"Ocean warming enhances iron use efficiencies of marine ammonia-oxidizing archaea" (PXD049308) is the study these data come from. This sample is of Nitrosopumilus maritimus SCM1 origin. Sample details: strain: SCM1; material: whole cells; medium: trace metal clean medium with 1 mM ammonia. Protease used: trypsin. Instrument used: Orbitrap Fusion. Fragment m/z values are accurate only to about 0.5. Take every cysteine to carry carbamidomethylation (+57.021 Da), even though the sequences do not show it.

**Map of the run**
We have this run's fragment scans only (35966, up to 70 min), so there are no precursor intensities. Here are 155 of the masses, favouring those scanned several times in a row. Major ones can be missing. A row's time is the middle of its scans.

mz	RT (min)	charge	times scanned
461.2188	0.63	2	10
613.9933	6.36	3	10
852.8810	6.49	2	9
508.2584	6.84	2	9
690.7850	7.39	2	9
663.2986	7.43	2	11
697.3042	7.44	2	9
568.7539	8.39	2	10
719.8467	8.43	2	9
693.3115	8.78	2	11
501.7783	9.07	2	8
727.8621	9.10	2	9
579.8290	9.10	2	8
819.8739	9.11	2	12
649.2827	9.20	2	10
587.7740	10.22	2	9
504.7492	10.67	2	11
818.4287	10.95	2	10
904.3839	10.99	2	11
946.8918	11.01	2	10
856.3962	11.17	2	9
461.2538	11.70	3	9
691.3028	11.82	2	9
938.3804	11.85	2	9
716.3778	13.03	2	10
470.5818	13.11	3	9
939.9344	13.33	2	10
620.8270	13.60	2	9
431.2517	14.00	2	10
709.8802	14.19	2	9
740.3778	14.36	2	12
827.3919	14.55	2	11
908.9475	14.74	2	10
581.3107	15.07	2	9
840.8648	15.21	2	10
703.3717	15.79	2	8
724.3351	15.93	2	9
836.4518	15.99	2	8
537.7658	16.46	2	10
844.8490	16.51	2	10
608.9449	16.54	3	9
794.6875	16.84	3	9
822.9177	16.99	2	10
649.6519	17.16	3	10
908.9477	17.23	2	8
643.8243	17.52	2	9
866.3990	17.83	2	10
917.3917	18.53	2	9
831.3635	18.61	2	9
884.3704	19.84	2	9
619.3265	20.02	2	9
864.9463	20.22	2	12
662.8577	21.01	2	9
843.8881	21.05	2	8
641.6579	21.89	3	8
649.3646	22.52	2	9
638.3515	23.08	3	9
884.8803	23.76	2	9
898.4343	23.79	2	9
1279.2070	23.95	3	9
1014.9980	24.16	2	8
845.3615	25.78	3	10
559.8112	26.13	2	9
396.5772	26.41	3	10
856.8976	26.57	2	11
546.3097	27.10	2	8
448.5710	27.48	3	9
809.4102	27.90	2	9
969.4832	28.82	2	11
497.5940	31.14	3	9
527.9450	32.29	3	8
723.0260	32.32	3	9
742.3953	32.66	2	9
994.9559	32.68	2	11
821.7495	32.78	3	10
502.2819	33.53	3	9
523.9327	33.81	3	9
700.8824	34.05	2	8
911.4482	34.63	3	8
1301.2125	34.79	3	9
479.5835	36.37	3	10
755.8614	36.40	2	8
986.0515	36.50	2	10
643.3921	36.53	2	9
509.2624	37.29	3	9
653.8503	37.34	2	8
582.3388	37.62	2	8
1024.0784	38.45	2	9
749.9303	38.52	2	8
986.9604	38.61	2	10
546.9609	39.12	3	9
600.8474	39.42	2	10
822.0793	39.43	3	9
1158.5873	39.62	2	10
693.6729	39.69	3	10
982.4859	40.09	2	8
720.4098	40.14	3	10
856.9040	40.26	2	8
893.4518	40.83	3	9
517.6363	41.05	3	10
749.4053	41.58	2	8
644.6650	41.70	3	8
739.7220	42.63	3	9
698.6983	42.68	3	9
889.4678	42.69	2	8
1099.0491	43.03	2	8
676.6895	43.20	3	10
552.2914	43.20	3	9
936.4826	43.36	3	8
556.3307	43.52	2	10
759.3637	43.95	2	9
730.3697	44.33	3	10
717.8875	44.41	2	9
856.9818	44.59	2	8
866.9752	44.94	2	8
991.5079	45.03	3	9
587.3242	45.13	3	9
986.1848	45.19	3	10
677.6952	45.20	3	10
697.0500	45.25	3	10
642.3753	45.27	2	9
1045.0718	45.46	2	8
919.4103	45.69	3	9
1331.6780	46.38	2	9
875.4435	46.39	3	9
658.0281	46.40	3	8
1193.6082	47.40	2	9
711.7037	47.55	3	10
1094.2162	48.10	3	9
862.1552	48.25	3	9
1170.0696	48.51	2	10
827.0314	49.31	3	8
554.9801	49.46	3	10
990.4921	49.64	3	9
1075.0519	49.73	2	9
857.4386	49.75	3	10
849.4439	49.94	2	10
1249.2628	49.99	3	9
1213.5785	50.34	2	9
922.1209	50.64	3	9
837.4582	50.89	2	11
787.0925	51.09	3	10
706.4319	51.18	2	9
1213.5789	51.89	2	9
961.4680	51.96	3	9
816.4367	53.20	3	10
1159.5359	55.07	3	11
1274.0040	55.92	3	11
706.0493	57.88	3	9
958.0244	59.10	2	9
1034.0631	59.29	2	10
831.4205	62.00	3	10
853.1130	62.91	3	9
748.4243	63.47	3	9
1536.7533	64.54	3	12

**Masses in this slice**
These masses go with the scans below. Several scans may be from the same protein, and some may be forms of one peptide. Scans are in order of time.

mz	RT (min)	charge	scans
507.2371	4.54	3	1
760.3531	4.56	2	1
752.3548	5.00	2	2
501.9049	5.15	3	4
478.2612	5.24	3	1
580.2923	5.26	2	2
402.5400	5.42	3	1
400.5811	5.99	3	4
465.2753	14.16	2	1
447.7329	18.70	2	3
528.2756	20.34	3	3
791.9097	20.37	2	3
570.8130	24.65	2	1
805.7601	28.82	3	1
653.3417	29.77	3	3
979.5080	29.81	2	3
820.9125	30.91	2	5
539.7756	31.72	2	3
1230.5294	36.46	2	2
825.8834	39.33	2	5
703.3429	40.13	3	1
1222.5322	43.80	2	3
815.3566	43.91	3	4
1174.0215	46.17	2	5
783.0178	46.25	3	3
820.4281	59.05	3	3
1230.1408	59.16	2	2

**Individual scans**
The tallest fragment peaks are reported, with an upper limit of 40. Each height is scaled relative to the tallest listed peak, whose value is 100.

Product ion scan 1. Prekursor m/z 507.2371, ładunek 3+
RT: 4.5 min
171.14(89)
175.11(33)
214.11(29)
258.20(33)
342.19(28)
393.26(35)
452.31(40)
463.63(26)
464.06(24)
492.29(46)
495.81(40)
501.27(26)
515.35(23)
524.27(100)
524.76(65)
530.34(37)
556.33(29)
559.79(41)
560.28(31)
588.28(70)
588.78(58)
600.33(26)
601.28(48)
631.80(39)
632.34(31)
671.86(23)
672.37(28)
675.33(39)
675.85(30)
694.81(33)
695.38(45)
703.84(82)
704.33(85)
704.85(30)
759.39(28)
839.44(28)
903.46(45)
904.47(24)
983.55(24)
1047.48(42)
Proposed peptide: IGSSGAGSGSGTAHAM[Oxidation]R
ID confidence: confident
Protein: Putative [LysW]-L-2-aminoadipate/[LysW]-L-glutamate phosphate reductase (lysY, A9A1K6)
Marked peaks: 524.27 = y11 2+, 171.14 = b2, 703.84 = y16 2+, 588.28 = y13 2+, 601.28 = y5, 903.46 = y9, 1047.48 = y11, 559.79 = y12 2+, 452.31 = y9 2+, 495.81 = y10 2+ or b13 2+, 631.80 = y14 2+, 675.33 = y15 2+, 530.34 = y4 or b7, 393.26 = y3, 175.11 = y1, 258.20 = b3, 759.39 = y7, 501.27 = prec-H2O 3+, 904.47 = y9 M+1, 515.35 = y11-H2O 2+

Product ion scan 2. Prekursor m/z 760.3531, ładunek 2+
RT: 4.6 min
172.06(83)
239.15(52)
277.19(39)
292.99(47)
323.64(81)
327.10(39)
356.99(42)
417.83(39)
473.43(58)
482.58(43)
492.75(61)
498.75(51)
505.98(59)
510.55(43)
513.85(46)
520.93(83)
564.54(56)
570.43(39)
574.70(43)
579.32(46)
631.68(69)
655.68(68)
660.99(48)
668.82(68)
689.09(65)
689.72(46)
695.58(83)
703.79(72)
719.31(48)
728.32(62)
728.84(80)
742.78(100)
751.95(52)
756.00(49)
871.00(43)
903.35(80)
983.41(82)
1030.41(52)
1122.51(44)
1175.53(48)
Proposed peptide: IGSSGAGSGSGTAHAM[Oxidation]R
ID confidence: fairly confident
Protein: Putative [LysW]-L-2-aminoadipate/[LysW]-L-glutamate phosphate reductase (lysY, A9A1K6)
Marked peaks: 903.35 = y9, 703.79 = y16 2+, 473.43 = b6, 1175.53 = y13, 327.10 = b4-H2O

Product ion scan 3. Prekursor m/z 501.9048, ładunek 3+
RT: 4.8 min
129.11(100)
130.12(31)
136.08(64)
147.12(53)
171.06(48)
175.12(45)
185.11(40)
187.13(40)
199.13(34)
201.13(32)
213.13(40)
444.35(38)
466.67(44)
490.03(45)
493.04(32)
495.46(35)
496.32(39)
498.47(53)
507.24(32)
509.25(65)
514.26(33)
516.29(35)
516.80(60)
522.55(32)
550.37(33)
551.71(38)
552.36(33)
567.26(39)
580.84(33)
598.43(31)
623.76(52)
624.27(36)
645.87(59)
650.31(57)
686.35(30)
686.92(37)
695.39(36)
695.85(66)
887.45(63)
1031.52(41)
Against scan 1, this peptide measures about 16.00 Da lighter. Shared peaks include that scan's b2 and y1. Moved by the same mass, divided by the ion's charge: that scan's y9 to 887.45, y9 2+ to 444.35, y11 to 1031.52, y11 2+ to 516.29, y12 2+ to 551.71.
Proposed peptide: IGSSGAGSGSGTAHAMR
ID confidence: confident
Protein: Putative [LysW]-L-2-aminoadipate/[LysW]-L-glutamate phosphate reductase (lysY, A9A1K6)
Marked peaks: 695.85 = y16 2+, 887.45 = y9, 623.76 = y14 2+, 171.06 = b2, 175.12 = y1, 1031.52 = y11, 567.26 = y5-H2O, 551.71 = y12 2+, 444.35 = y9 2+, 516.29 = y11 2+, 514.26 = y4, 686.35 = y6

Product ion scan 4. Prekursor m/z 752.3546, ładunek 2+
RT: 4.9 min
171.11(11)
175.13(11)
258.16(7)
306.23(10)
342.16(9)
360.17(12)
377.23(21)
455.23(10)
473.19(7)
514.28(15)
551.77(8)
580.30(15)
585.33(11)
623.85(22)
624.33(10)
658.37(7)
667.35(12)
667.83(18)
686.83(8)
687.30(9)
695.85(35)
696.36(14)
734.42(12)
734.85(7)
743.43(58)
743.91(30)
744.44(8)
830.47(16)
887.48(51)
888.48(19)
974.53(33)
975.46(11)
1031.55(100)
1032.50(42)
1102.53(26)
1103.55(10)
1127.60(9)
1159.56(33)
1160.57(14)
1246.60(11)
Same neutral mass as scan 3, at another charge and at about the same time. Recurring here: that scan's b2, y1, y4, y9, y11, y12 2+, y14 2+ and y16 2+.
Proposed peptide: IGSSGAGSGSGTAHAMR
ID confidence: confident
Protein: Putative [LysW]-L-2-aminoadipate/[LysW]-L-glutamate phosphate reductase (lysY, A9A1K6)
Marked peaks: 1031.55 = y11, 887.48 = y9, 1032.50 = y11 M+1, 695.85 = y16 2+, 1159.56 = y13, 974.53 = y10, 1102.53 = y12, 623.85 = y14 2+, 377.23 = y3, 888.48 = y9 M+1, 830.47 = y8, 580.30 = y13 2+, 514.28 = y4, 1160.57 = y13 M+1, 667.35 = y15 2+, 360.17 = y3-NH3, 585.33 = y5, 175.13 = y1, 1246.60 = y14, 171.11 = b2, 975.46 = y10 M+1, 306.23 = y2, 1103.55 = y12 M+1, 455.23 = b6-H2O, 1127.60 = b14, 551.77 = y12 2+, 686.83 = y16-H2O 2+, 258.16 = b3, 473.19 = b6, 658.37 = y15-H2O 2+

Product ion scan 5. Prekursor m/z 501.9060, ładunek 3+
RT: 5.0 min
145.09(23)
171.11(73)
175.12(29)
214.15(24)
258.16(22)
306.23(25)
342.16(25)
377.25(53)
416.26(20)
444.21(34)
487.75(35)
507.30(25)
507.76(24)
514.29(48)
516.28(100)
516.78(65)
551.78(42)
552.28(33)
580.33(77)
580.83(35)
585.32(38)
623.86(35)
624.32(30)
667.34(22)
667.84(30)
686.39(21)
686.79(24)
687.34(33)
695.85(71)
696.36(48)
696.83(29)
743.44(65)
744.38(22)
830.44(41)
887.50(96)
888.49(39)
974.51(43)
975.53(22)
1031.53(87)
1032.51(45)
Same neutral mass as scan 4, at another charge and at about the same time. Recurring here: that scan's y9, y10, y11, y12 2+, y13 2+, y14 2+, y15 2+ and y16 2+.
Proposed peptide: IGSSGAGSGSGTAHAMR
ID confidence: confident
Protein: Putative [LysW]-L-2-aminoadipate/[LysW]-L-glutamate phosphate reductase (lysY, A9A1K6)
Marked peaks: 516.28 = y11 2+, 887.50 = y9, 1031.53 = y11, 580.33 = y13 2+, 171.11 = b2, 695.85 = y16 2+, 743.44 = y7, 377.25 = y3, 514.29 = y4, 1032.51 = y11 M+1, 974.51 = y10, 551.78 = y12 2+, 830.44 = y8, 888.49 = y9 M+1, 585.32 = y5, 487.75 = y10 2+, 623.86 = y14 2+, 444.21 = y9 2+, 175.12 = y1, 306.23 = y2, 507.30 = y11-H2O 2+, 686.79 = y16-H2O 2+, 744.38 = y7 M+1, 258.16 = b3, 667.34 = y15 2+, 975.53 = y10 M+1, 686.39 = y6

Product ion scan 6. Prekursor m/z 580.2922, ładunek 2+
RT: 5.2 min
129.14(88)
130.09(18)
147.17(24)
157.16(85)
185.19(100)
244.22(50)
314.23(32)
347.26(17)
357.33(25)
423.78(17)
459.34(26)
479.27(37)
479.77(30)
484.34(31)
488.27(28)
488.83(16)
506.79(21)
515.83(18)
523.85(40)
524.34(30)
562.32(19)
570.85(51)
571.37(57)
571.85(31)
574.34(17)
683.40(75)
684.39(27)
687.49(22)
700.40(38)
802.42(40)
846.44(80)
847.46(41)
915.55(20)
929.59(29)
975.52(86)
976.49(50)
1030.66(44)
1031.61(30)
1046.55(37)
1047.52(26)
Proposed peptide: LAEYAQHAEK
ID confidence: confident
Protein: N5-carboxyaminoimidazole ribonucleotide mutase (purE, A9A5N2)
Marked peaks: 185.19 = b2, 129.14 = y1-H2O, 975.52 = y8, 157.16 = a2, 846.44 = y7, 683.40 = y6, 571.37 = prec-H2O 2+, 976.49 = y8 M+1, 847.46 = y7 M+1, 523.85 = y9 2+, 1046.55 = y9, 314.23 = b3, 484.34 = y4, 488.27 = y8 2+, 684.39 = y6 M+1, 1047.52 = y9 M+1, 459.34 = b4-H2O, 147.17 = y1, 347.26 = y3, 423.78 = y7 2+

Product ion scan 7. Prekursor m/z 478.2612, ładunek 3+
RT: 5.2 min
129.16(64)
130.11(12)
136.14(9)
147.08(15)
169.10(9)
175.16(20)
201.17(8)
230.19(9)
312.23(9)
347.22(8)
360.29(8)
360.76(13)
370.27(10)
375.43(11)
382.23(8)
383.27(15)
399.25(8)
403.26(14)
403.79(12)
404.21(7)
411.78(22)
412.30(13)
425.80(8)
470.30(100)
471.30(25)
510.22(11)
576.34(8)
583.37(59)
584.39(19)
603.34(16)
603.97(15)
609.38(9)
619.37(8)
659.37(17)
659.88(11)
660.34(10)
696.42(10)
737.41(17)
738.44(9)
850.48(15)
Proposed peptide: VKHEDQIISAHR
ID confidence: confident
Protein: N5-carboxyaminoimidazole ribonucleotide mutase (purE, A9A5N2)
Marked peaks: 470.30 = y4, 583.37 = y5, 471.30 = y4 M+1, 175.16 = y1, 584.39 = y5 M+1, 737.41 = b6, 603.34 = y10 2+, 850.48 = b7, 383.27 = y3, 403.79 = y7-H2O 2+, 696.42 = y6, 312.23 = y2, 609.38 = b5, 738.44 = b6 M+1, 425.80 = b7 2+, 360.29 = b6-H2O 2+, 347.22 = b3-H2O

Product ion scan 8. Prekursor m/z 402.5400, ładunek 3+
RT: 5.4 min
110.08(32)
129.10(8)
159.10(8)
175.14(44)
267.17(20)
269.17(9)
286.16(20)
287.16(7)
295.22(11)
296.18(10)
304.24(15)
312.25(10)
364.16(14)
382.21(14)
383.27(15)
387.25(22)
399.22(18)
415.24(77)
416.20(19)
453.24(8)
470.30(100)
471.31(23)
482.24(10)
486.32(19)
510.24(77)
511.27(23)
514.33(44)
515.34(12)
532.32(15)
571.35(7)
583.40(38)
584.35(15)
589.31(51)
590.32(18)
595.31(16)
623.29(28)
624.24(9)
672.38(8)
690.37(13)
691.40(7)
Relative to scan 7, this peptide measures about 227.16 Da lighter. Recurring here: that scan's y1, y2, y3, y4 and y5. Moved by the same mass: that scan's b5 to 382.21 (b3 here), b6 to 510.24 (b4 here), b7 to 623.29 (b5 here).
Proposed peptide: HEDQIISAHR
ID confidence: confident
Protein: N5-carboxyaminoimidazole ribonucleotide mutase (purE, A9A5N2)
Marked peaks: 470.30 = y4, 510.24 = b4, 175.14 = y1, 583.40 = y5, 110.08 = immonium H, 623.29 = b5, 511.27 = b4 M+1, 471.31 = y4 M+1, 267.17 = b2, 584.35 = y5 M+1, 383.27 = y3, 382.21 = b3, 364.16 = b3-H2O, 295.22 = y2-NH3, 312.25 = y2, 482.24 = a4, 624.24 = b5 M+1, 453.24 = y4-NH3

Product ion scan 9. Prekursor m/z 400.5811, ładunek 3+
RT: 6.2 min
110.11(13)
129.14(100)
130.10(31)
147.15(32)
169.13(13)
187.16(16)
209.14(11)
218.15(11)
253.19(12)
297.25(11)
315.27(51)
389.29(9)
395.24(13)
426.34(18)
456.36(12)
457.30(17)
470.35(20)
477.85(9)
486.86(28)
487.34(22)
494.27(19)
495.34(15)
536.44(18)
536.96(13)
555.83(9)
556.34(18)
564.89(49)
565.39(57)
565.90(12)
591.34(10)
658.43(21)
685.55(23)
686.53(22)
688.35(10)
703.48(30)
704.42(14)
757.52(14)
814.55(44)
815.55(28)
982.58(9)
Proposed peptide: AGVIRPYKPAK
ID confidence: confident
Protein: Putative [LysW]-L-2-aminoadipate/[LysW]-L-glutamate phosphate reductase (lysY, A9A1K6)
Marked peaks: 129.14 = b2, 315.27 = y3, 564.89 = y10 2+, 147.15 = y1, 703.48 = y6, 486.86 = y8 2+, 536.44 = y9 2+, 426.34 = y4-NH3, 757.52 = b7, 704.42 = y6 M+1, 218.15 = y2, 297.25 = y3-H2O, 982.58 = b9

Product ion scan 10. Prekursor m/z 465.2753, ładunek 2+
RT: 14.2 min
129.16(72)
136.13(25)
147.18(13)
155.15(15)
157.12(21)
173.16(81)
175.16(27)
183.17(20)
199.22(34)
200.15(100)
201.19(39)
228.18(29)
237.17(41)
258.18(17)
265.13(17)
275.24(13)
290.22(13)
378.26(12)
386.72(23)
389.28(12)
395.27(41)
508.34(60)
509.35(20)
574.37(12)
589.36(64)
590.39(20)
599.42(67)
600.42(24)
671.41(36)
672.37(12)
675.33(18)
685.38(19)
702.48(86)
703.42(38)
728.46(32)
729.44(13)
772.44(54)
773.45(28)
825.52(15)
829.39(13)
Proposed peptide: NLIGNGTIK
ID confidence: fairly confident
Protein: Transcriptional regulator, AsnC family (Nmar_1292, A9A1K9)
Marked peaks: 200.15 = a2, 702.48 = y7, 129.16 = y1-H2O, 589.36 = y6, 703.42 = y7 M+1, 228.18 = b2, 590.39 = y6 M+1, 685.38 = y7-NH3, 147.18 = y1

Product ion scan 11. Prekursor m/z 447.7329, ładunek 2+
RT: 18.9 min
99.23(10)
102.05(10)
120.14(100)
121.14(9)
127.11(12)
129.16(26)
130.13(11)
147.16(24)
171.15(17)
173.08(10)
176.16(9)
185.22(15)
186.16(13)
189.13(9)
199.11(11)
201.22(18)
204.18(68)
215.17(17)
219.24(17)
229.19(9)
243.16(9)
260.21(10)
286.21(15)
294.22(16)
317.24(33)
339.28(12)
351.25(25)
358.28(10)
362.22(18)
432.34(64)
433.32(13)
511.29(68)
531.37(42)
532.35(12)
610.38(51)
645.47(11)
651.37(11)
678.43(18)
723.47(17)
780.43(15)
Proposed peptide: ESFVDIGK
ID confidence: confident
Protein: Transcriptional regulator, AsnC family (Nmar_1292, A9A1K9)
Marked peaks: 120.14 = immonium F, 204.18 = y2, 432.34 = y4, 531.37 = y5, 317.24 = y3, 129.16 = y1-H2O, 147.16 = y1, 678.43 = y6, 433.32 = y4 M+1, 532.35 = y5 M+1, 199.11 = b2-H2O, 102.05 = a1, 189.13 = a2

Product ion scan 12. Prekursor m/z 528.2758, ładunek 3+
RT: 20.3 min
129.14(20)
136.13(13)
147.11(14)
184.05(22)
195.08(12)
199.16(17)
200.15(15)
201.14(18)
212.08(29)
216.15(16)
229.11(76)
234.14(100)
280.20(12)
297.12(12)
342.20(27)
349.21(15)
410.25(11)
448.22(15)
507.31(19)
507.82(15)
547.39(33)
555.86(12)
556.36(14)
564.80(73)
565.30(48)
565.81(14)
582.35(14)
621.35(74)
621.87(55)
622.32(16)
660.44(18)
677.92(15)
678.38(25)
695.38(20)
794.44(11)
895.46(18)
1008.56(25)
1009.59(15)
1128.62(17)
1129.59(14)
Proposed peptide: NNIIDTDHIVVDSK
ID confidence: confident
Protein: Putative [LysW]-L-2-aminoadipate/[LysW]-L-glutamate phosphate reductase (lysY, A9A1K6)
Marked peaks: 234.14 = y2, 229.11 = b2, 621.35 = y11 2+, 564.80 = y10 2+, 547.39 = y5, 212.08 = b2-NH3, 342.20 = b3, 129.14 = y1-H2O, 507.31 = y9 2+, 201.14 = a2, 660.44 = y6, 895.46 = y8-NH3 or a8, 1128.62 = y10, 216.15 = y2-H2O, 448.22 = y4, 677.92 = y12 2+, 349.21 = y3, 1129.59 = y10 M+1, 147.11 = y1, 555.86 = y10-H2O 2+

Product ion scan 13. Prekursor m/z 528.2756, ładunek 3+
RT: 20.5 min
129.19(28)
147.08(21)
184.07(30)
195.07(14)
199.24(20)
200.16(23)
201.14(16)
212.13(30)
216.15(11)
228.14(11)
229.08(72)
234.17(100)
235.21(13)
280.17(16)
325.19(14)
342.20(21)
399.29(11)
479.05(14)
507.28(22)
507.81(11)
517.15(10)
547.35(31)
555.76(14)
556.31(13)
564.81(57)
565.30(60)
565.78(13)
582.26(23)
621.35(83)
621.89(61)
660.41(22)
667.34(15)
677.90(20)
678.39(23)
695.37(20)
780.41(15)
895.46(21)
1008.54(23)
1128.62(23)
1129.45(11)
The same precursor as scan 12 and at about the same time. The peaks in common include that scan's y2, y5, y6, y9 2+, y10, y10 2+, y11 2+ and y12 2+.
Proposed peptide: NNIIDTDHIVVDSK
ID confidence: confident
Protein: Putative [LysW]-L-2-aminoadipate/[LysW]-L-glutamate phosphate reductase (lysY, A9A1K6)
Marked peaks: 234.17 = y2, 621.35 = y11 2+, 229.08 = b2, 564.81 = y10 2+, 547.35 = y5, 212.13 = b2-NH3, 129.19 = y1-H2O, 1128.62 = y10, 507.28 = y9 2+, 660.41 = y6, 895.46 = y8-NH3 or a8, 147.08 = y1, 342.20 = b3, 677.90 = y12 2+, 780.41 = y7-NH3, 555.76 = y10-H2O 2+, 325.19 = b3-NH3, 216.15 = y2-H2O, 228.14 = b4 2+, 399.29 = y7 2+, 1129.45 = y10 M+1

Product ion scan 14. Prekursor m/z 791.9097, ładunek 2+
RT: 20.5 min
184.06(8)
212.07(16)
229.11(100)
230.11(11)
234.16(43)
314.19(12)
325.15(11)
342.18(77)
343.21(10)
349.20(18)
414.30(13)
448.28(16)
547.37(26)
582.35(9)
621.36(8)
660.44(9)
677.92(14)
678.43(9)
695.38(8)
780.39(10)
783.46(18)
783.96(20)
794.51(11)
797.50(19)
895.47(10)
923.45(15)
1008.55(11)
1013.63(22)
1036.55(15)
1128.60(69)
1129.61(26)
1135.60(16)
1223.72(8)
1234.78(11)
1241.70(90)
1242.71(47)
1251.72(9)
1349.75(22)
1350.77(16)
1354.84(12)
The same neutral mass as scan 13, in a different charge state and at about the same time. Shared peaks include that scan's b2, b3, y2, y5, y6, y10, y11 2+ and y12 2+.
Proposed peptide: NNIIDTDHIVVDSK
ID confidence: confident
Protein: Putative [LysW]-L-2-aminoadipate/[LysW]-L-glutamate phosphate reductase (lysY, A9A1K6)
Marked peaks: 229.11 = b2, 1241.70 = y11, 342.18 = b3, 1128.60 = y10, 1242.71 = y11 M+1, 234.16 = y2, 547.37 = y5, 1129.61 = y10 M+1, 1013.63 = y9, 1349.75 = b12, 797.50 = y7, 349.20 = y3, 448.28 = y4, 212.07 = b2-NH3, 1135.60 = b10, 1350.77 = b12 M+1, 923.45 = b8, 1036.55 = b9, 677.92 = y12 2+, 314.19 = a3, 1354.84 = y12, 1234.78 = b11, 325.15 = b3-NH3, 1008.55 = a9, 780.39 = y7-NH3, 895.47 = y8-NH3 or a8, 660.44 = y6, 621.36 = y11 2+, 1223.72 = y11-H2O

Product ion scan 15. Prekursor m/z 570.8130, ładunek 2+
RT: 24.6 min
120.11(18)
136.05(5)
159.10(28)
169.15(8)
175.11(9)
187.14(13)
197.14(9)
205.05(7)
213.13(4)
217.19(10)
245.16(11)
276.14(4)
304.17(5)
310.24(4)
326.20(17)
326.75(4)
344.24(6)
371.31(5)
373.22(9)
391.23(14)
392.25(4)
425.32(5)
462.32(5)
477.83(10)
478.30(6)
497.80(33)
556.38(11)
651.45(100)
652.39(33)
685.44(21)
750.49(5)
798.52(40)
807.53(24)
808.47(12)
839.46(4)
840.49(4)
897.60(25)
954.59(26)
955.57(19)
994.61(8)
Proposed peptide: SVFGVPELHR
ID confidence: confident
Protein: Putative [LysW]-L-2-aminoadipate/[LysW]-L-glutamate phosphate reductase (lysY, A9A1K6)
Marked peaks: 651.45 = y5, 652.39 = y5 M+1, 159.10 = a2, 954.59 = y8, 807.53 = y7, 955.57 = y8 M+1, 120.11 = immonium F, 326.20 = y5 2+, 391.23 = b4, 187.14 = b2, 808.47 = y7 M+1, 477.83 = y8 2+, 175.11 = y1, 373.22 = b4-H2O, 169.15 = b2-H2O, 750.49 = y6, 462.32 = a5, 425.32 = y3, 392.25 = b4 M+1

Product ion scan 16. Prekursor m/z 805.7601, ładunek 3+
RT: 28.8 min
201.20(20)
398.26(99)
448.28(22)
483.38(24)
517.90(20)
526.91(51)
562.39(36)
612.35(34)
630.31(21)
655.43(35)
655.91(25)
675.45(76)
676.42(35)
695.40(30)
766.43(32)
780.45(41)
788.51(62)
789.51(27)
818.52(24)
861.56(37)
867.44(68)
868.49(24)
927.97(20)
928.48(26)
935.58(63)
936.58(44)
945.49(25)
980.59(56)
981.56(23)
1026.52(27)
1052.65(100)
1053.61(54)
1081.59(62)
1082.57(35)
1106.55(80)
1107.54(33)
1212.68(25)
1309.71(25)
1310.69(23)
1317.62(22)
Proposed peptide: LTDKCDLVFTAVPHGTATEIVK
ID confidence: tentative
Protein: Putative [LysW]-L-2-aminoadipate/[LysW]-L-glutamate phosphate reductase (lysY, A9A1K6), if the peptide is right
Marked peaks: 1052.65 = y10, 1053.61 = y10 M+1, 526.91 = y10 2+, 928.48 = b8-NH3, 945.49 = b8, 818.52 = y8

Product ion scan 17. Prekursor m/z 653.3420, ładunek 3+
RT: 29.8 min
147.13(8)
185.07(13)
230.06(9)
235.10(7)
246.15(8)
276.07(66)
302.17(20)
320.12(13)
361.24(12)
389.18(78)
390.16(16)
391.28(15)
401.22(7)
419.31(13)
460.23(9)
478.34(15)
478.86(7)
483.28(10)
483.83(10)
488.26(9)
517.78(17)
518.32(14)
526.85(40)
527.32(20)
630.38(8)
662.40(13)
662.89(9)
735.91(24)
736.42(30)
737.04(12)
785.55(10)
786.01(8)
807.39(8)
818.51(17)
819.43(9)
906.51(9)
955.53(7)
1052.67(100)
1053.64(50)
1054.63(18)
Proposed peptide: CDLVFTAVPHGTATEIVK
ID confidence: confident
Protein: Putative [LysW]-L-2-aminoadipate/[LysW]-L-glutamate phosphate reductase (lysY, A9A1K6)
Marked peaks: 1052.67 = y10, 389.18 = b3, 276.07 = b2, 1053.64 = y10 M+1, 526.85 = y10 2+, 735.91 = b14 2+ or y14 2+, 517.78 = y10-H2O 2+, 818.51 = y8, 390.16 = b3 M+1, 478.34 = y9 2+, 662.40 = y13 2+, 361.24 = a3, 785.55 = y15 2+, 488.26 = b4 or y4, 460.23 = a4, 906.51 = b8 or b17 2+, 819.43 = y8 M+1, 147.13 = y1, 246.15 = y2, 807.39 = b7, 955.53 = y9

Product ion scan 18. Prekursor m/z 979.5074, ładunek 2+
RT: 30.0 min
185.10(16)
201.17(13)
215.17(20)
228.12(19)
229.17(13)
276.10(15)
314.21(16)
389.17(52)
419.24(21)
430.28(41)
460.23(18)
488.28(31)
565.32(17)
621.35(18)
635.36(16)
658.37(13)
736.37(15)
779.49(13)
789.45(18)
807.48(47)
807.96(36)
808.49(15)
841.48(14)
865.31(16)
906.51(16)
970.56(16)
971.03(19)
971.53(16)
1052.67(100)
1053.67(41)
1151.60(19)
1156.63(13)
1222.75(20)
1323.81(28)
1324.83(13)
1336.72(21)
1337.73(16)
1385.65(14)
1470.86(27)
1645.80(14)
The same neutral mass as scan 17, at another charge and at about the same time. The peaks in common include scan 17's b2, b3, b7 and y10.
Proposed peptide: CDLVFTAVPHGTATEIVK
ID confidence: fairly confident
Protein: Putative [LysW]-L-2-aminoadipate/[LysW]-L-glutamate phosphate reductase (lysY, A9A1K6)
Marked peaks: 1052.67 = y10, 389.17 = b3, 807.48 = b7, 1053.67 = y10 M+1, 488.28 = b4 or y4, 1323.81 = y13, 1470.86 = y14, 1222.75 = y12, 1151.60 = y11, 789.45 = b7-H2O, 460.23 = a4, 635.36 = b5, 970.56 = prec-H2O 2+, 906.51 = b8, 276.10 = b2, 736.37 = b6, 779.49 = a7, 1324.83 = y13 M+1

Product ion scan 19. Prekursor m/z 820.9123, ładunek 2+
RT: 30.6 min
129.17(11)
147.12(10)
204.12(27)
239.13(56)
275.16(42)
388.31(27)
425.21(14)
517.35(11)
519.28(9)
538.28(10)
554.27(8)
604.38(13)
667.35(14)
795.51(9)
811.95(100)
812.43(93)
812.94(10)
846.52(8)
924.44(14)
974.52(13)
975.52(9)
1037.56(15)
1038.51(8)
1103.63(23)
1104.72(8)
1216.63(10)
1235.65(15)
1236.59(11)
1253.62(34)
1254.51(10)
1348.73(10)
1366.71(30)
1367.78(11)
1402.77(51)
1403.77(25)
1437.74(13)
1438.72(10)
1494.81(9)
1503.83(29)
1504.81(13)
Proposed peptide: HTGEIEQELSEIAGK
ID confidence: confident
Protein: Putative [LysW]-L-2-aminoadipate/[LysW]-L-glutamate phosphate reductase (lysY, A9A1K6)
Marked peaks: 811.95 = prec-H2O 2+, 239.13 = b2, 1402.77 = y13, 275.16 = y3, 1253.62 = b11, 1366.71 = b12, 1503.83 = y14, 388.31 = y4, 204.12 = y2, 1403.77 = y13 M+1, 1103.63 = y10, 1037.56 = b9, 1235.65 = b11-H2O, 425.21 = b4, 667.35 = b6, 924.44 = b8, 1437.74 = b13, 1504.81 = y14 M+1, 604.38 = y6, 974.52 = y9, 517.35 = y5, 1367.78 = b12 M+1, 129.17 = y1-H2O, 538.28 = b5, 1254.51 = b11 M+1, 147.12 = y1, 1438.72 = b13 M+1, 1348.73 = b12-H2O, 1216.63 = y11, 795.51 = b7, 975.52 = y9 M+1, 1494.81 = b14, 519.28 = b9 2+, 1038.51 = b9 M+1, 1104.72 = y10 M+1, 846.52 = y8

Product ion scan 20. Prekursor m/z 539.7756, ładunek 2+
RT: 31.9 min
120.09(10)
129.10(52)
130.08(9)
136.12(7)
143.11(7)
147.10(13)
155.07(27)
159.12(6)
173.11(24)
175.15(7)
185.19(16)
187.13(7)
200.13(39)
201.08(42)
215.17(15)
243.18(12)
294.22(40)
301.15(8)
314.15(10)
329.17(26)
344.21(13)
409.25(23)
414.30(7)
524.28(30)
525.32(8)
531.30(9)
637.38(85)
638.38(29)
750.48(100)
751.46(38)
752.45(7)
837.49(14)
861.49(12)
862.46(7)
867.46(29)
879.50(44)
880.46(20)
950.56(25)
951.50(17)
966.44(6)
Proposed peptide: GAAEILDDFK
ID confidence: confident
Protein: N5-carboxyaminoimidazole ribonucleotide mutase (purE, A9A5N2)
Marked peaks: 750.48 = y6, 637.38 = y5, 129.10 = b2, 879.50 = y7, 294.22 = y2, 200.13 = b3, 751.46 = y6 M+1, 524.28 = y4, 638.38 = y5 M+1, 329.17 = b4, 950.56 = y8, 409.25 = y3, 880.46 = y7 M+1, 951.50 = y8 M+1, 147.10 = y1, 861.49 = y7-H2O, 120.09 = immonium F, 301.15 = a4, 525.32 = y4 M+1, 414.30 = a5

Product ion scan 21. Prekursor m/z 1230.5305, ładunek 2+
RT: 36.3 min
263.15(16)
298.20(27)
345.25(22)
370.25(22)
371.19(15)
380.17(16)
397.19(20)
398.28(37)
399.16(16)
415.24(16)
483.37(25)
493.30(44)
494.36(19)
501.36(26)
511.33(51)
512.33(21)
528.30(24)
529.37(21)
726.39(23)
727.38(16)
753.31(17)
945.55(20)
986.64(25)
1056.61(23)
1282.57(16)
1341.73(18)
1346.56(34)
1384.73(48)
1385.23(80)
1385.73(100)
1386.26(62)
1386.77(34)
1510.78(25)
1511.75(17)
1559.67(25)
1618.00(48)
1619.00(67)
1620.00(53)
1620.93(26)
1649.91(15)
Proposed peptide: GAAGSAIQNMNVM[Oxidation]CGFDEMDGLR
ID confidence: tentative
Alternative assignments: GAAGSAIQNMNVMCGFDEM[Oxidation]DGLR, doubtful
These differ only in where the modification sits.
Protein: Putative [LysW]-L-2-aminoadipate/[LysW]-L-glutamate phosphate reductase (lysY, A9A1K6), if the peptide is right
Marked peaks (best match): 1346.56 = y11, 1559.67 = y13, 528.30 = b7, 345.25 = y3, 397.19 = b6-H2O, 753.31 = b9-NH3, 415.24 = b6

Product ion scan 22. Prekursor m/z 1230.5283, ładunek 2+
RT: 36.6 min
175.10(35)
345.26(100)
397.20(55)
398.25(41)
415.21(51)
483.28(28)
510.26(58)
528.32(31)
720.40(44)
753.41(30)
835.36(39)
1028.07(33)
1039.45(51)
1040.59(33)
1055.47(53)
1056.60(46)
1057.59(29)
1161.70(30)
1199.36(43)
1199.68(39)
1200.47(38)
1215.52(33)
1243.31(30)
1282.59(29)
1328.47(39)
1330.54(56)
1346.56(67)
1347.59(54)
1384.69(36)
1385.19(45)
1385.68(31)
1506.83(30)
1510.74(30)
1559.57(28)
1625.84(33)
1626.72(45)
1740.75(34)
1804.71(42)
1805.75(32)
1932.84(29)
Proposed peptide: GAAGSAIQNMNVM[Oxidation]CGFDEMDGLR
ID confidence: fairly confident
Alternative assignments: GAAGSAIQNM[Oxidation]NVMCGFDEMDGLR, doubtful
These differ only in where the modification sits.
Protein: Putative [LysW]-L-2-aminoadipate/[LysW]-L-glutamate phosphate reductase (lysY, A9A1K6)
Marked peaks (best match): 345.26 = y3, 1346.56 = y11, 510.26 = b7-H2O, 397.20 = b6-H2O, 1347.59 = y11 M+1, 415.21 = b6, 1039.45 = y9, 720.40 = y6, 1199.36 = y10, 1804.71 = y15, 835.36 = y7, 175.10 = y1, 1740.75 = b17, 1625.84 = b16, 1040.59 = y9 M+1, 1805.75 = y15 M+1, 528.32 = b7, 753.41 = b9-NH3, 1932.84 = y16, 1559.57 = y13

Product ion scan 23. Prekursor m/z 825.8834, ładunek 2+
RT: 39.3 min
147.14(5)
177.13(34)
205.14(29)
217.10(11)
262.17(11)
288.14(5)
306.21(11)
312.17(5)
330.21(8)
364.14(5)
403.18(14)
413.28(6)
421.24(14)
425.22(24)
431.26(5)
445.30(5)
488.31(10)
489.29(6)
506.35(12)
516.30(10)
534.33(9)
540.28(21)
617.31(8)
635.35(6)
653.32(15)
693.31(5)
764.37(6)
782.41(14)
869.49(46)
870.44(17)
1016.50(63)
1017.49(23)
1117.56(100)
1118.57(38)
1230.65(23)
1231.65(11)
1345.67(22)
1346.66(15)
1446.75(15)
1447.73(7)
Proposed peptide: GFTDLTFSELDYDK
ID confidence: confident
Protein: Putative [LysW]-L-2-aminoadipate/[LysW]-L-glutamate phosphate reductase (lysY, A9A1K6)
Marked peaks: 1117.56 = y9, 1016.50 = y8, 869.49 = y7, 1118.57 = y9 M+1, 177.13 = a2, 205.14 = b2, 425.22 = y3, 1230.65 = y10, 1017.49 = y8 M+1, 1345.67 = y11, 540.28 = y4, 870.44 = y7 M+1, 653.32 = y5, 1446.75 = y12, 1346.66 = y11 M+1, 421.24 = b4, 782.41 = y6 or b7, 403.18 = b4-H2O, 506.35 = a5, 1231.65 = y10 M+1, 262.17 = y2, 306.21 = b3, 516.30 = b5-H2O, 534.33 = b5, 617.31 = b6-H2O, 1447.73 = y12 M+1, 288.14 = b3-H2O, 147.14 = y1

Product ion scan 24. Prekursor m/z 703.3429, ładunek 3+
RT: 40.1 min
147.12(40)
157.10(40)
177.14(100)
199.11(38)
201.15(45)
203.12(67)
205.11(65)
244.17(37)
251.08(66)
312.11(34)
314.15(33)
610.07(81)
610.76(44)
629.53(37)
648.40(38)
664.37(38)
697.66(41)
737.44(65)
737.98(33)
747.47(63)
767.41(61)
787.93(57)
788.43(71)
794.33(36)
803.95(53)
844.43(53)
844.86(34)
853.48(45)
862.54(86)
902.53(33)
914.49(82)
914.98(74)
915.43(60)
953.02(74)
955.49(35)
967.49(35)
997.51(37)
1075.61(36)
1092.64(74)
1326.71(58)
Relative to scan 23, the neutral mass is about 457.25 Da heavier. Recurring here: scan 23's b2 and y1. Moved by the same mass: that scan's y4 to 997.51 (y8 here), y7 to 1326.71 (y11 here).
Proposed peptide: GFTDLTFSELDYDKLTDK
ID confidence: fairly confident
Protein: Putative [LysW]-L-2-aminoadipate/[LysW]-L-glutamate phosphate reductase (lysY, A9A1K6)
Marked peaks: 177.14 = a2, 205.11 = b2, 737.44 = y12 2+, 1326.71 = y11, 787.93 = y13 2+, 844.43 = y14 2+, 697.66 = prec-H2O 3+, 147.12 = y1, 997.51 = y8

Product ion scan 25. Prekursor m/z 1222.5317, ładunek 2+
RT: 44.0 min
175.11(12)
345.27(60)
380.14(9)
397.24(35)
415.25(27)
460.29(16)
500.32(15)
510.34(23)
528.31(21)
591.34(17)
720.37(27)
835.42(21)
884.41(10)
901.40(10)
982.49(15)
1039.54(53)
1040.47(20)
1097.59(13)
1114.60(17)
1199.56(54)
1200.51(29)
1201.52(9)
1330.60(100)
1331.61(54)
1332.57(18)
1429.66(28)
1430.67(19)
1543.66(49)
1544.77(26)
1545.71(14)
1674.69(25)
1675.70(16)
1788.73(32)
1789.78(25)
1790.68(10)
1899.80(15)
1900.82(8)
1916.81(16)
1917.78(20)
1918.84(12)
Against scan 22, this peptide measures about 15.99 Da lighter. The peaks in common include that scan's b6, b7, y1, y3, y6, y7, y9 and y10. Shifted by that mass: that scan's y11 to 1330.60, y13 to 1543.66, y15 to 1788.73, y16 to 1916.81.
Proposed peptide: GAAGSAIQNMNVMCGFDEMDGLR
ID confidence: confident
Protein: Putative [LysW]-L-2-aminoadipate/[LysW]-L-glutamate phosphate reductase (lysY, A9A1K6)
Marked peaks: 1330.60 = y11, 345.27 = y3, 1331.61 = y11 M+1, 1199.56 = y10, 1039.54 = y9, 1543.66 = y13, 397.24 = b6-H2O, 1788.73 = y15, 1200.51 = y10 M+1, 1429.66 = y12, 415.25 = b6, 720.37 = y6, 1544.77 = y13 M+1, 1674.69 = y14, 1789.78 = y15 M+1, 510.34 = b7-H2O, 835.42 = y7, 528.31 = b7, 1917.78 = y16 M+1, 1040.47 = y9 M+1, 1430.67 = y12 M+1, 591.34 = y5, 1114.60 = b12, 460.29 = y4, 1916.81 = y16, 1675.70 = y14 M+1, 982.49 = y8, 1899.80 = y16-NH3, 500.32 = a7, 1097.59 = b12-NH3, 175.11 = y1, 884.41 = b10-NH3, 901.40 = b10, 1900.82 = y16-NH3 M+1

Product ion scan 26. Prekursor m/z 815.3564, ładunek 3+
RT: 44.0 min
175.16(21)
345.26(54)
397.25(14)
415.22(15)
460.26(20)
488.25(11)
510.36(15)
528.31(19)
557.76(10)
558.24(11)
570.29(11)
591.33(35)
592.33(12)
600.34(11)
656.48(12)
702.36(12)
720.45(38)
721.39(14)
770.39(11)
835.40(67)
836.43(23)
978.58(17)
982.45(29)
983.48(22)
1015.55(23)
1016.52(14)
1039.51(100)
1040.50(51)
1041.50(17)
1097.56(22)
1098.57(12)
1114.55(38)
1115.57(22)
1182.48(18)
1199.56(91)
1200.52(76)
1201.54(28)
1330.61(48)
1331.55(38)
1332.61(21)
Same neutral mass as scan 25, at another charge and at about the same time. Recurring here: scan 25's y4, y5, y6, y7, y8, y9, y10 and y11.
Proposed peptide: GAAGSAIQNMNVMCGFDEMDGLR
ID confidence: confident
Protein: Putative [LysW]-L-2-aminoadipate/[LysW]-L-glutamate phosphate reductase (lysY, A9A1K6)
Marked peaks: 1039.51 = y9, 1199.56 = y10, 1200.52 = y10 M+1, 835.40 = y7, 345.26 = y3, 1040.50 = y9 M+1, 1330.61 = y11, 720.45 = y6, 1331.55 = y11 M+1, 1114.55 = b12, 591.33 = y5, 982.45 = y8, 1015.55 = b11 or y17 2+, 836.43 = y7 M+1, 1115.57 = b12 M+1, 983.48 = y8 M+1, 1097.56 = b12-NH3, 175.16 = y1, 460.26 = y4, 528.31 = b7, 1182.48 = y10-NH3, 415.22 = b6, 510.36 = b7-H2O, 397.25 = b6-H2O, 721.39 = y6 M+1, 592.33 = y5 M+1, 656.48 = b8, 702.36 = y6-H2O, 1098.57 = b12-NH3 M+1, 558.24 = b12 2+, 770.39 = b9, 600.34 = y10 2+

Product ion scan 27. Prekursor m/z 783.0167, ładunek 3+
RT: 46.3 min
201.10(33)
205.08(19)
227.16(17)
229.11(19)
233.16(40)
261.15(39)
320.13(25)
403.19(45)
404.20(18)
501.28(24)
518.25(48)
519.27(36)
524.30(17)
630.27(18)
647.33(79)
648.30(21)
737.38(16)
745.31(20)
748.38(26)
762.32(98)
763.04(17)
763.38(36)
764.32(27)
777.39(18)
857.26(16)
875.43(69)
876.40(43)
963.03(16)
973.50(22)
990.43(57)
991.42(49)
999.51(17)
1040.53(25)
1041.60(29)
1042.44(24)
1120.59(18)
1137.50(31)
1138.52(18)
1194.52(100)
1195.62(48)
Proposed peptide: FLVGSNFCDIGFDLDEDNNR
ID confidence: confident
Protein: Putative [LysW]-L-2-aminoadipate/[LysW]-L-glutamate phosphate reductase (lysY, A9A1K6)
Marked peaks: 1194.52 = y10, 762.32 = y6, 647.33 = y5, 875.43 = y7, 990.43 = y8, 1195.62 = y10 M+1, 518.25 = y4, 403.19 = y3, 876.40 = y7 M+1, 233.16 = a2, 261.15 = b2, 1137.50 = y9, 748.38 = b7-NH3, 1040.53 = b9, 501.28 = y4-NH3, 648.30 = y5 M+1, 745.31 = y6-NH3, 777.39 = prec-H2O 3+, 1138.52 = y9 M+1, 630.27 = y5-NH3

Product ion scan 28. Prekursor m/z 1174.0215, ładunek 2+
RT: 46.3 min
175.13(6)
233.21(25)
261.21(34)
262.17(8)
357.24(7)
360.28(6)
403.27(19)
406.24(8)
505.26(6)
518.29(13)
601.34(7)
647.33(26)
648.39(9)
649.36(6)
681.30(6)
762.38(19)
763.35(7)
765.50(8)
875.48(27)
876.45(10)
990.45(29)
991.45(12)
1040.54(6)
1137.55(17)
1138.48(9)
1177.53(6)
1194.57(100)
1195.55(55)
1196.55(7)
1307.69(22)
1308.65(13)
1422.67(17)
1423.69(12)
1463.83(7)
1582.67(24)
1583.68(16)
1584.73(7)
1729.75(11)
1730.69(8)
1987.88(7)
Same neutral mass as scan 27, in a different charge state and at about the same time. The peaks in common include scan 27's y3, y4, y5, y6, y7, y8, y9 and y10.
Proposed peptide: FLVGSNFCDIGFDLDEDNNR
ID confidence: confident
Protein: Putative [LysW]-L-2-aminoadipate/[LysW]-L-glutamate phosphate reductase (lysY, A9A1K6)
Marked peaks: 1194.57 = y10, 1195.55 = y10 M+1, 261.21 = b2, 990.45 = y8, 875.48 = y7, 647.33 = y5, 233.21 = a2, 1582.67 = y13, 1307.69 = y11, 403.27 = y3, 762.38 = y6, 1422.67 = y12, 1137.55 = y9, 1583.68 = y13 M+1, 1308.65 = y11 M+1, 518.29 = y4, 991.45 = y8 M+1, 1423.69 = y12 M+1, 1729.75 = y14, 876.45 = y7 M+1, 1138.48 = y9 M+1, 648.39 = y5 M+1, 1730.69 = y14 M+1, 765.50 = b7, 601.34 = b6-NH3, 763.35 = y6 M+1, 1987.88 = y17, 1177.53 = y10-NH3, 1040.54 = b9, 360.28 = b3, 175.13 = y1

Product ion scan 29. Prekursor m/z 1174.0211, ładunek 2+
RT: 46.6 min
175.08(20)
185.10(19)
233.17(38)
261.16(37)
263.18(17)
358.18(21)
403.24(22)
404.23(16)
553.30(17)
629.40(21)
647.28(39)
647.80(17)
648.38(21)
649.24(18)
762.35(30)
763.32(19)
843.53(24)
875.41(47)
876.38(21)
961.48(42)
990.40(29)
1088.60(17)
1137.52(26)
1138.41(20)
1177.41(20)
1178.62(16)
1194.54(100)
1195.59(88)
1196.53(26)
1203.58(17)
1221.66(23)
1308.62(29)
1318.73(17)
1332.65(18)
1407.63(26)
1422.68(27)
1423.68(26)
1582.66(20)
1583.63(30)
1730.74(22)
Same neutral mass as scan 27, in a different charge state and at about the same time. Recurring here: that scan's b2, y3, y5, y6, y7, y8, y9 and y10.
Proposed peptide: FLVGSNFCDIGFDLDEDNNR
ID confidence: confident
Protein: Putative [LysW]-L-2-aminoadipate/[LysW]-L-glutamate phosphate reductase (lysY, A9A1K6)
Marked peaks: 1194.54 = y10, 1195.59 = y10 M+1, 875.41 = y7, 647.28 = y5, 233.17 = a2, 261.16 = b2, 762.35 = y6, 990.40 = y8, 1422.68 = y12, 1137.52 = y9, 1423.68 = y12 M+1, 403.24 = y3, 876.38 = y7 M+1, 1582.66 = y13, 1138.41 = y9 M+1, 175.08 = y1, 1177.41 = y10-NH3, 763.32 = y6 M+1

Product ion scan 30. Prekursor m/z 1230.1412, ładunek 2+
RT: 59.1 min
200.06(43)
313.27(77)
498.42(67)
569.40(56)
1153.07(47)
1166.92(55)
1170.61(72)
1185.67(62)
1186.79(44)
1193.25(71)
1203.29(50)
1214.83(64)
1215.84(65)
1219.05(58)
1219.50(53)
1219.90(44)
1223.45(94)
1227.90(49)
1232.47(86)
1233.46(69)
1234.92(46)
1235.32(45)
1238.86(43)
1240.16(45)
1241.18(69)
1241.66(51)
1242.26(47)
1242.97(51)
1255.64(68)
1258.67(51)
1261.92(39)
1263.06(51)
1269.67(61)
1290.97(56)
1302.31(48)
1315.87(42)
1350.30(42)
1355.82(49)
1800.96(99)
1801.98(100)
Proposed peptide: AQLVSCPGCMAVTSMLALAPLIR
ID confidence: fairly confident
Protein: Putative [LysW]-L-2-aminoadipate/[LysW]-L-glutamate phosphate reductase (lysY, A9A1K6)
Marked peaks: 1801.98 = y17 M+1, 1800.96 = y17, 313.27 = b3, 498.42 = y4, 1185.67 = y11, 569.40 = y5, 1355.82 = y13, 1186.79 = y11 M+1, 200.06 = b2

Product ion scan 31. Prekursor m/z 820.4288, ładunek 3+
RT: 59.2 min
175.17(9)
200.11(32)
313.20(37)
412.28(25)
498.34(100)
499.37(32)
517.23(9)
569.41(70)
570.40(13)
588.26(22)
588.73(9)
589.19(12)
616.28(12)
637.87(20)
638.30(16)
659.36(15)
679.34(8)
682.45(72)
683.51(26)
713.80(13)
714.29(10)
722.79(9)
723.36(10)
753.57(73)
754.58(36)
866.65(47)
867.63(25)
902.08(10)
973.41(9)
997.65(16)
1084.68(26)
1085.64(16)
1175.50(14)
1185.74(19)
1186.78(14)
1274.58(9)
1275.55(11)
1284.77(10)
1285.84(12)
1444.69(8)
Same neutral mass as scan 30, at another charge and at about the same time. Recurring here: scan 30's b2, b3, y4, y5 and y11.
Proposed peptide: AQLVSCPGCMAVTSMLALAPLIR
ID confidence: confident
Protein: Putative [LysW]-L-2-aminoadipate/[LysW]-L-glutamate phosphate reductase (lysY, A9A1K6)
Marked peaks: 498.34 = y4, 753.57 = y7, 682.45 = y6, 569.41 = y5, 866.65 = y8, 313.20 = b3, 754.58 = y7 M+1, 200.11 = b2, 683.51 = y6 M+1, 1084.68 = y10, 412.28 = b4, 867.63 = y8 M+1, 588.26 = b11 2+, 637.87 = b12 2+, 1185.74 = y11, 997.65 = y9, 1085.64 = y10 M+1, 659.36 = b6, 1175.50 = b11, 1186.78 = y11 M+1, 570.40 = y5 M+1, 1284.77 = y12, 175.17 = y1, 722.79 = b14-H2O 2+, 1274.58 = b12, 973.41 = b9, 1444.69 = b14-H2O, 679.34 = b13-H2O 2+

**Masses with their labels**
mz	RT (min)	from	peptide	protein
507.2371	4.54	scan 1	IGSSGAGSGSGTAHAM[Oxidation]R	lysY
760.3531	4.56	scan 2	IGSSGAGSGSGTAHAM[Oxidation]R	lysY
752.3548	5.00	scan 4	IGSSGAGSGSGTAHAMR	lysY
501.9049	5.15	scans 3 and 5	IGSSGAGSGSGTAHAMR	lysY
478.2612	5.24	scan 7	VKHEDQIISAHR	purE
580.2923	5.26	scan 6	LAEYAQHAEK	purE
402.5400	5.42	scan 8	HEDQIISAHR	purE
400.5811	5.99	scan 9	AGVIRPYKPAK	lysY
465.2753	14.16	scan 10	NLIGNGTIK	Transcriptional regulator, AsnC family (A9A1K9)
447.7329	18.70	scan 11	ESFVDIGK	Transcriptional regulator, AsnC family (A9A1K9)
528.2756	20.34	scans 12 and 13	NNIIDTDHIVVDSK	lysY
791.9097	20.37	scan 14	NNIIDTDHIVVDSK	lysY
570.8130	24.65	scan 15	SVFGVPELHR	lysY
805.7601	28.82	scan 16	LTDKCDLVFTAVPHGTATEIVK (uncertain)	lysY, if the peptide is right
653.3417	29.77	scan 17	CDLVFTAVPHGTATEIVK	lysY
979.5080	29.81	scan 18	CDLVFTAVPHGTATEIVK	lysY
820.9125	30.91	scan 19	HTGEIEQELSEIAGK	lysY
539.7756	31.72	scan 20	GAAEILDDFK	purE
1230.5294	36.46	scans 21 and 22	GAAGSAIQNMNVM[Oxidation]CGFDEMDGLR (site uncertain)	lysY
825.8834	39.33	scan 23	GFTDLTFSELDYDK	lysY
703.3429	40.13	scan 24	GFTDLTFSELDYDKLTDK	lysY
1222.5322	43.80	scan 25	GAAGSAIQNMNVMCGFDEMDGLR	lysY
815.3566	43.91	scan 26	GAAGSAIQNMNVMCGFDEMDGLR	lysY
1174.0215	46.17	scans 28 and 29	FLVGSNFCDIGFDLDEDNNR	lysY
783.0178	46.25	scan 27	FLVGSNFCDIGFDLDEDNNR	lysY
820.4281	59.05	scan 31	AQLVSCPGCMAVTSMLALAPLIR	lysY
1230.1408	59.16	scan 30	AQLVSCPGCMAVTSMLALAPLIR	lysY

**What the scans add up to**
- Scans 1, 2, 3, 4, 5, 9, 12, 13, 14, 15, 17, 18, 19, 22, 23, 24, 25, 26, 27, 28, 29, 30 and 31: 11 peptides of Putative [LysW]-L-2-aminoadipate/[LysW]-L-glutamate phosphate reductase (lysY, A9A1K6). These scans cover residues 50-85, 126-135, 141-205, 208-222, 287-306 and 319-341 of its 348 residues. Scans 16 and 21 may belong here too.
- Scans 6, 7, 8 and 20: 4 peptides of N5-carboxyaminoimidazole ribonucleotide mutase (purE, A9A5N2). These scans cover residues 24-45 and 50-59 of its 191 residues.
- Scans 10 and 11: 2 peptides of Transcriptional regulator, AsnC family (Nmar_1292, A9A1K9). These scans cover residues 20-27 and 42-50 of its 139 residues.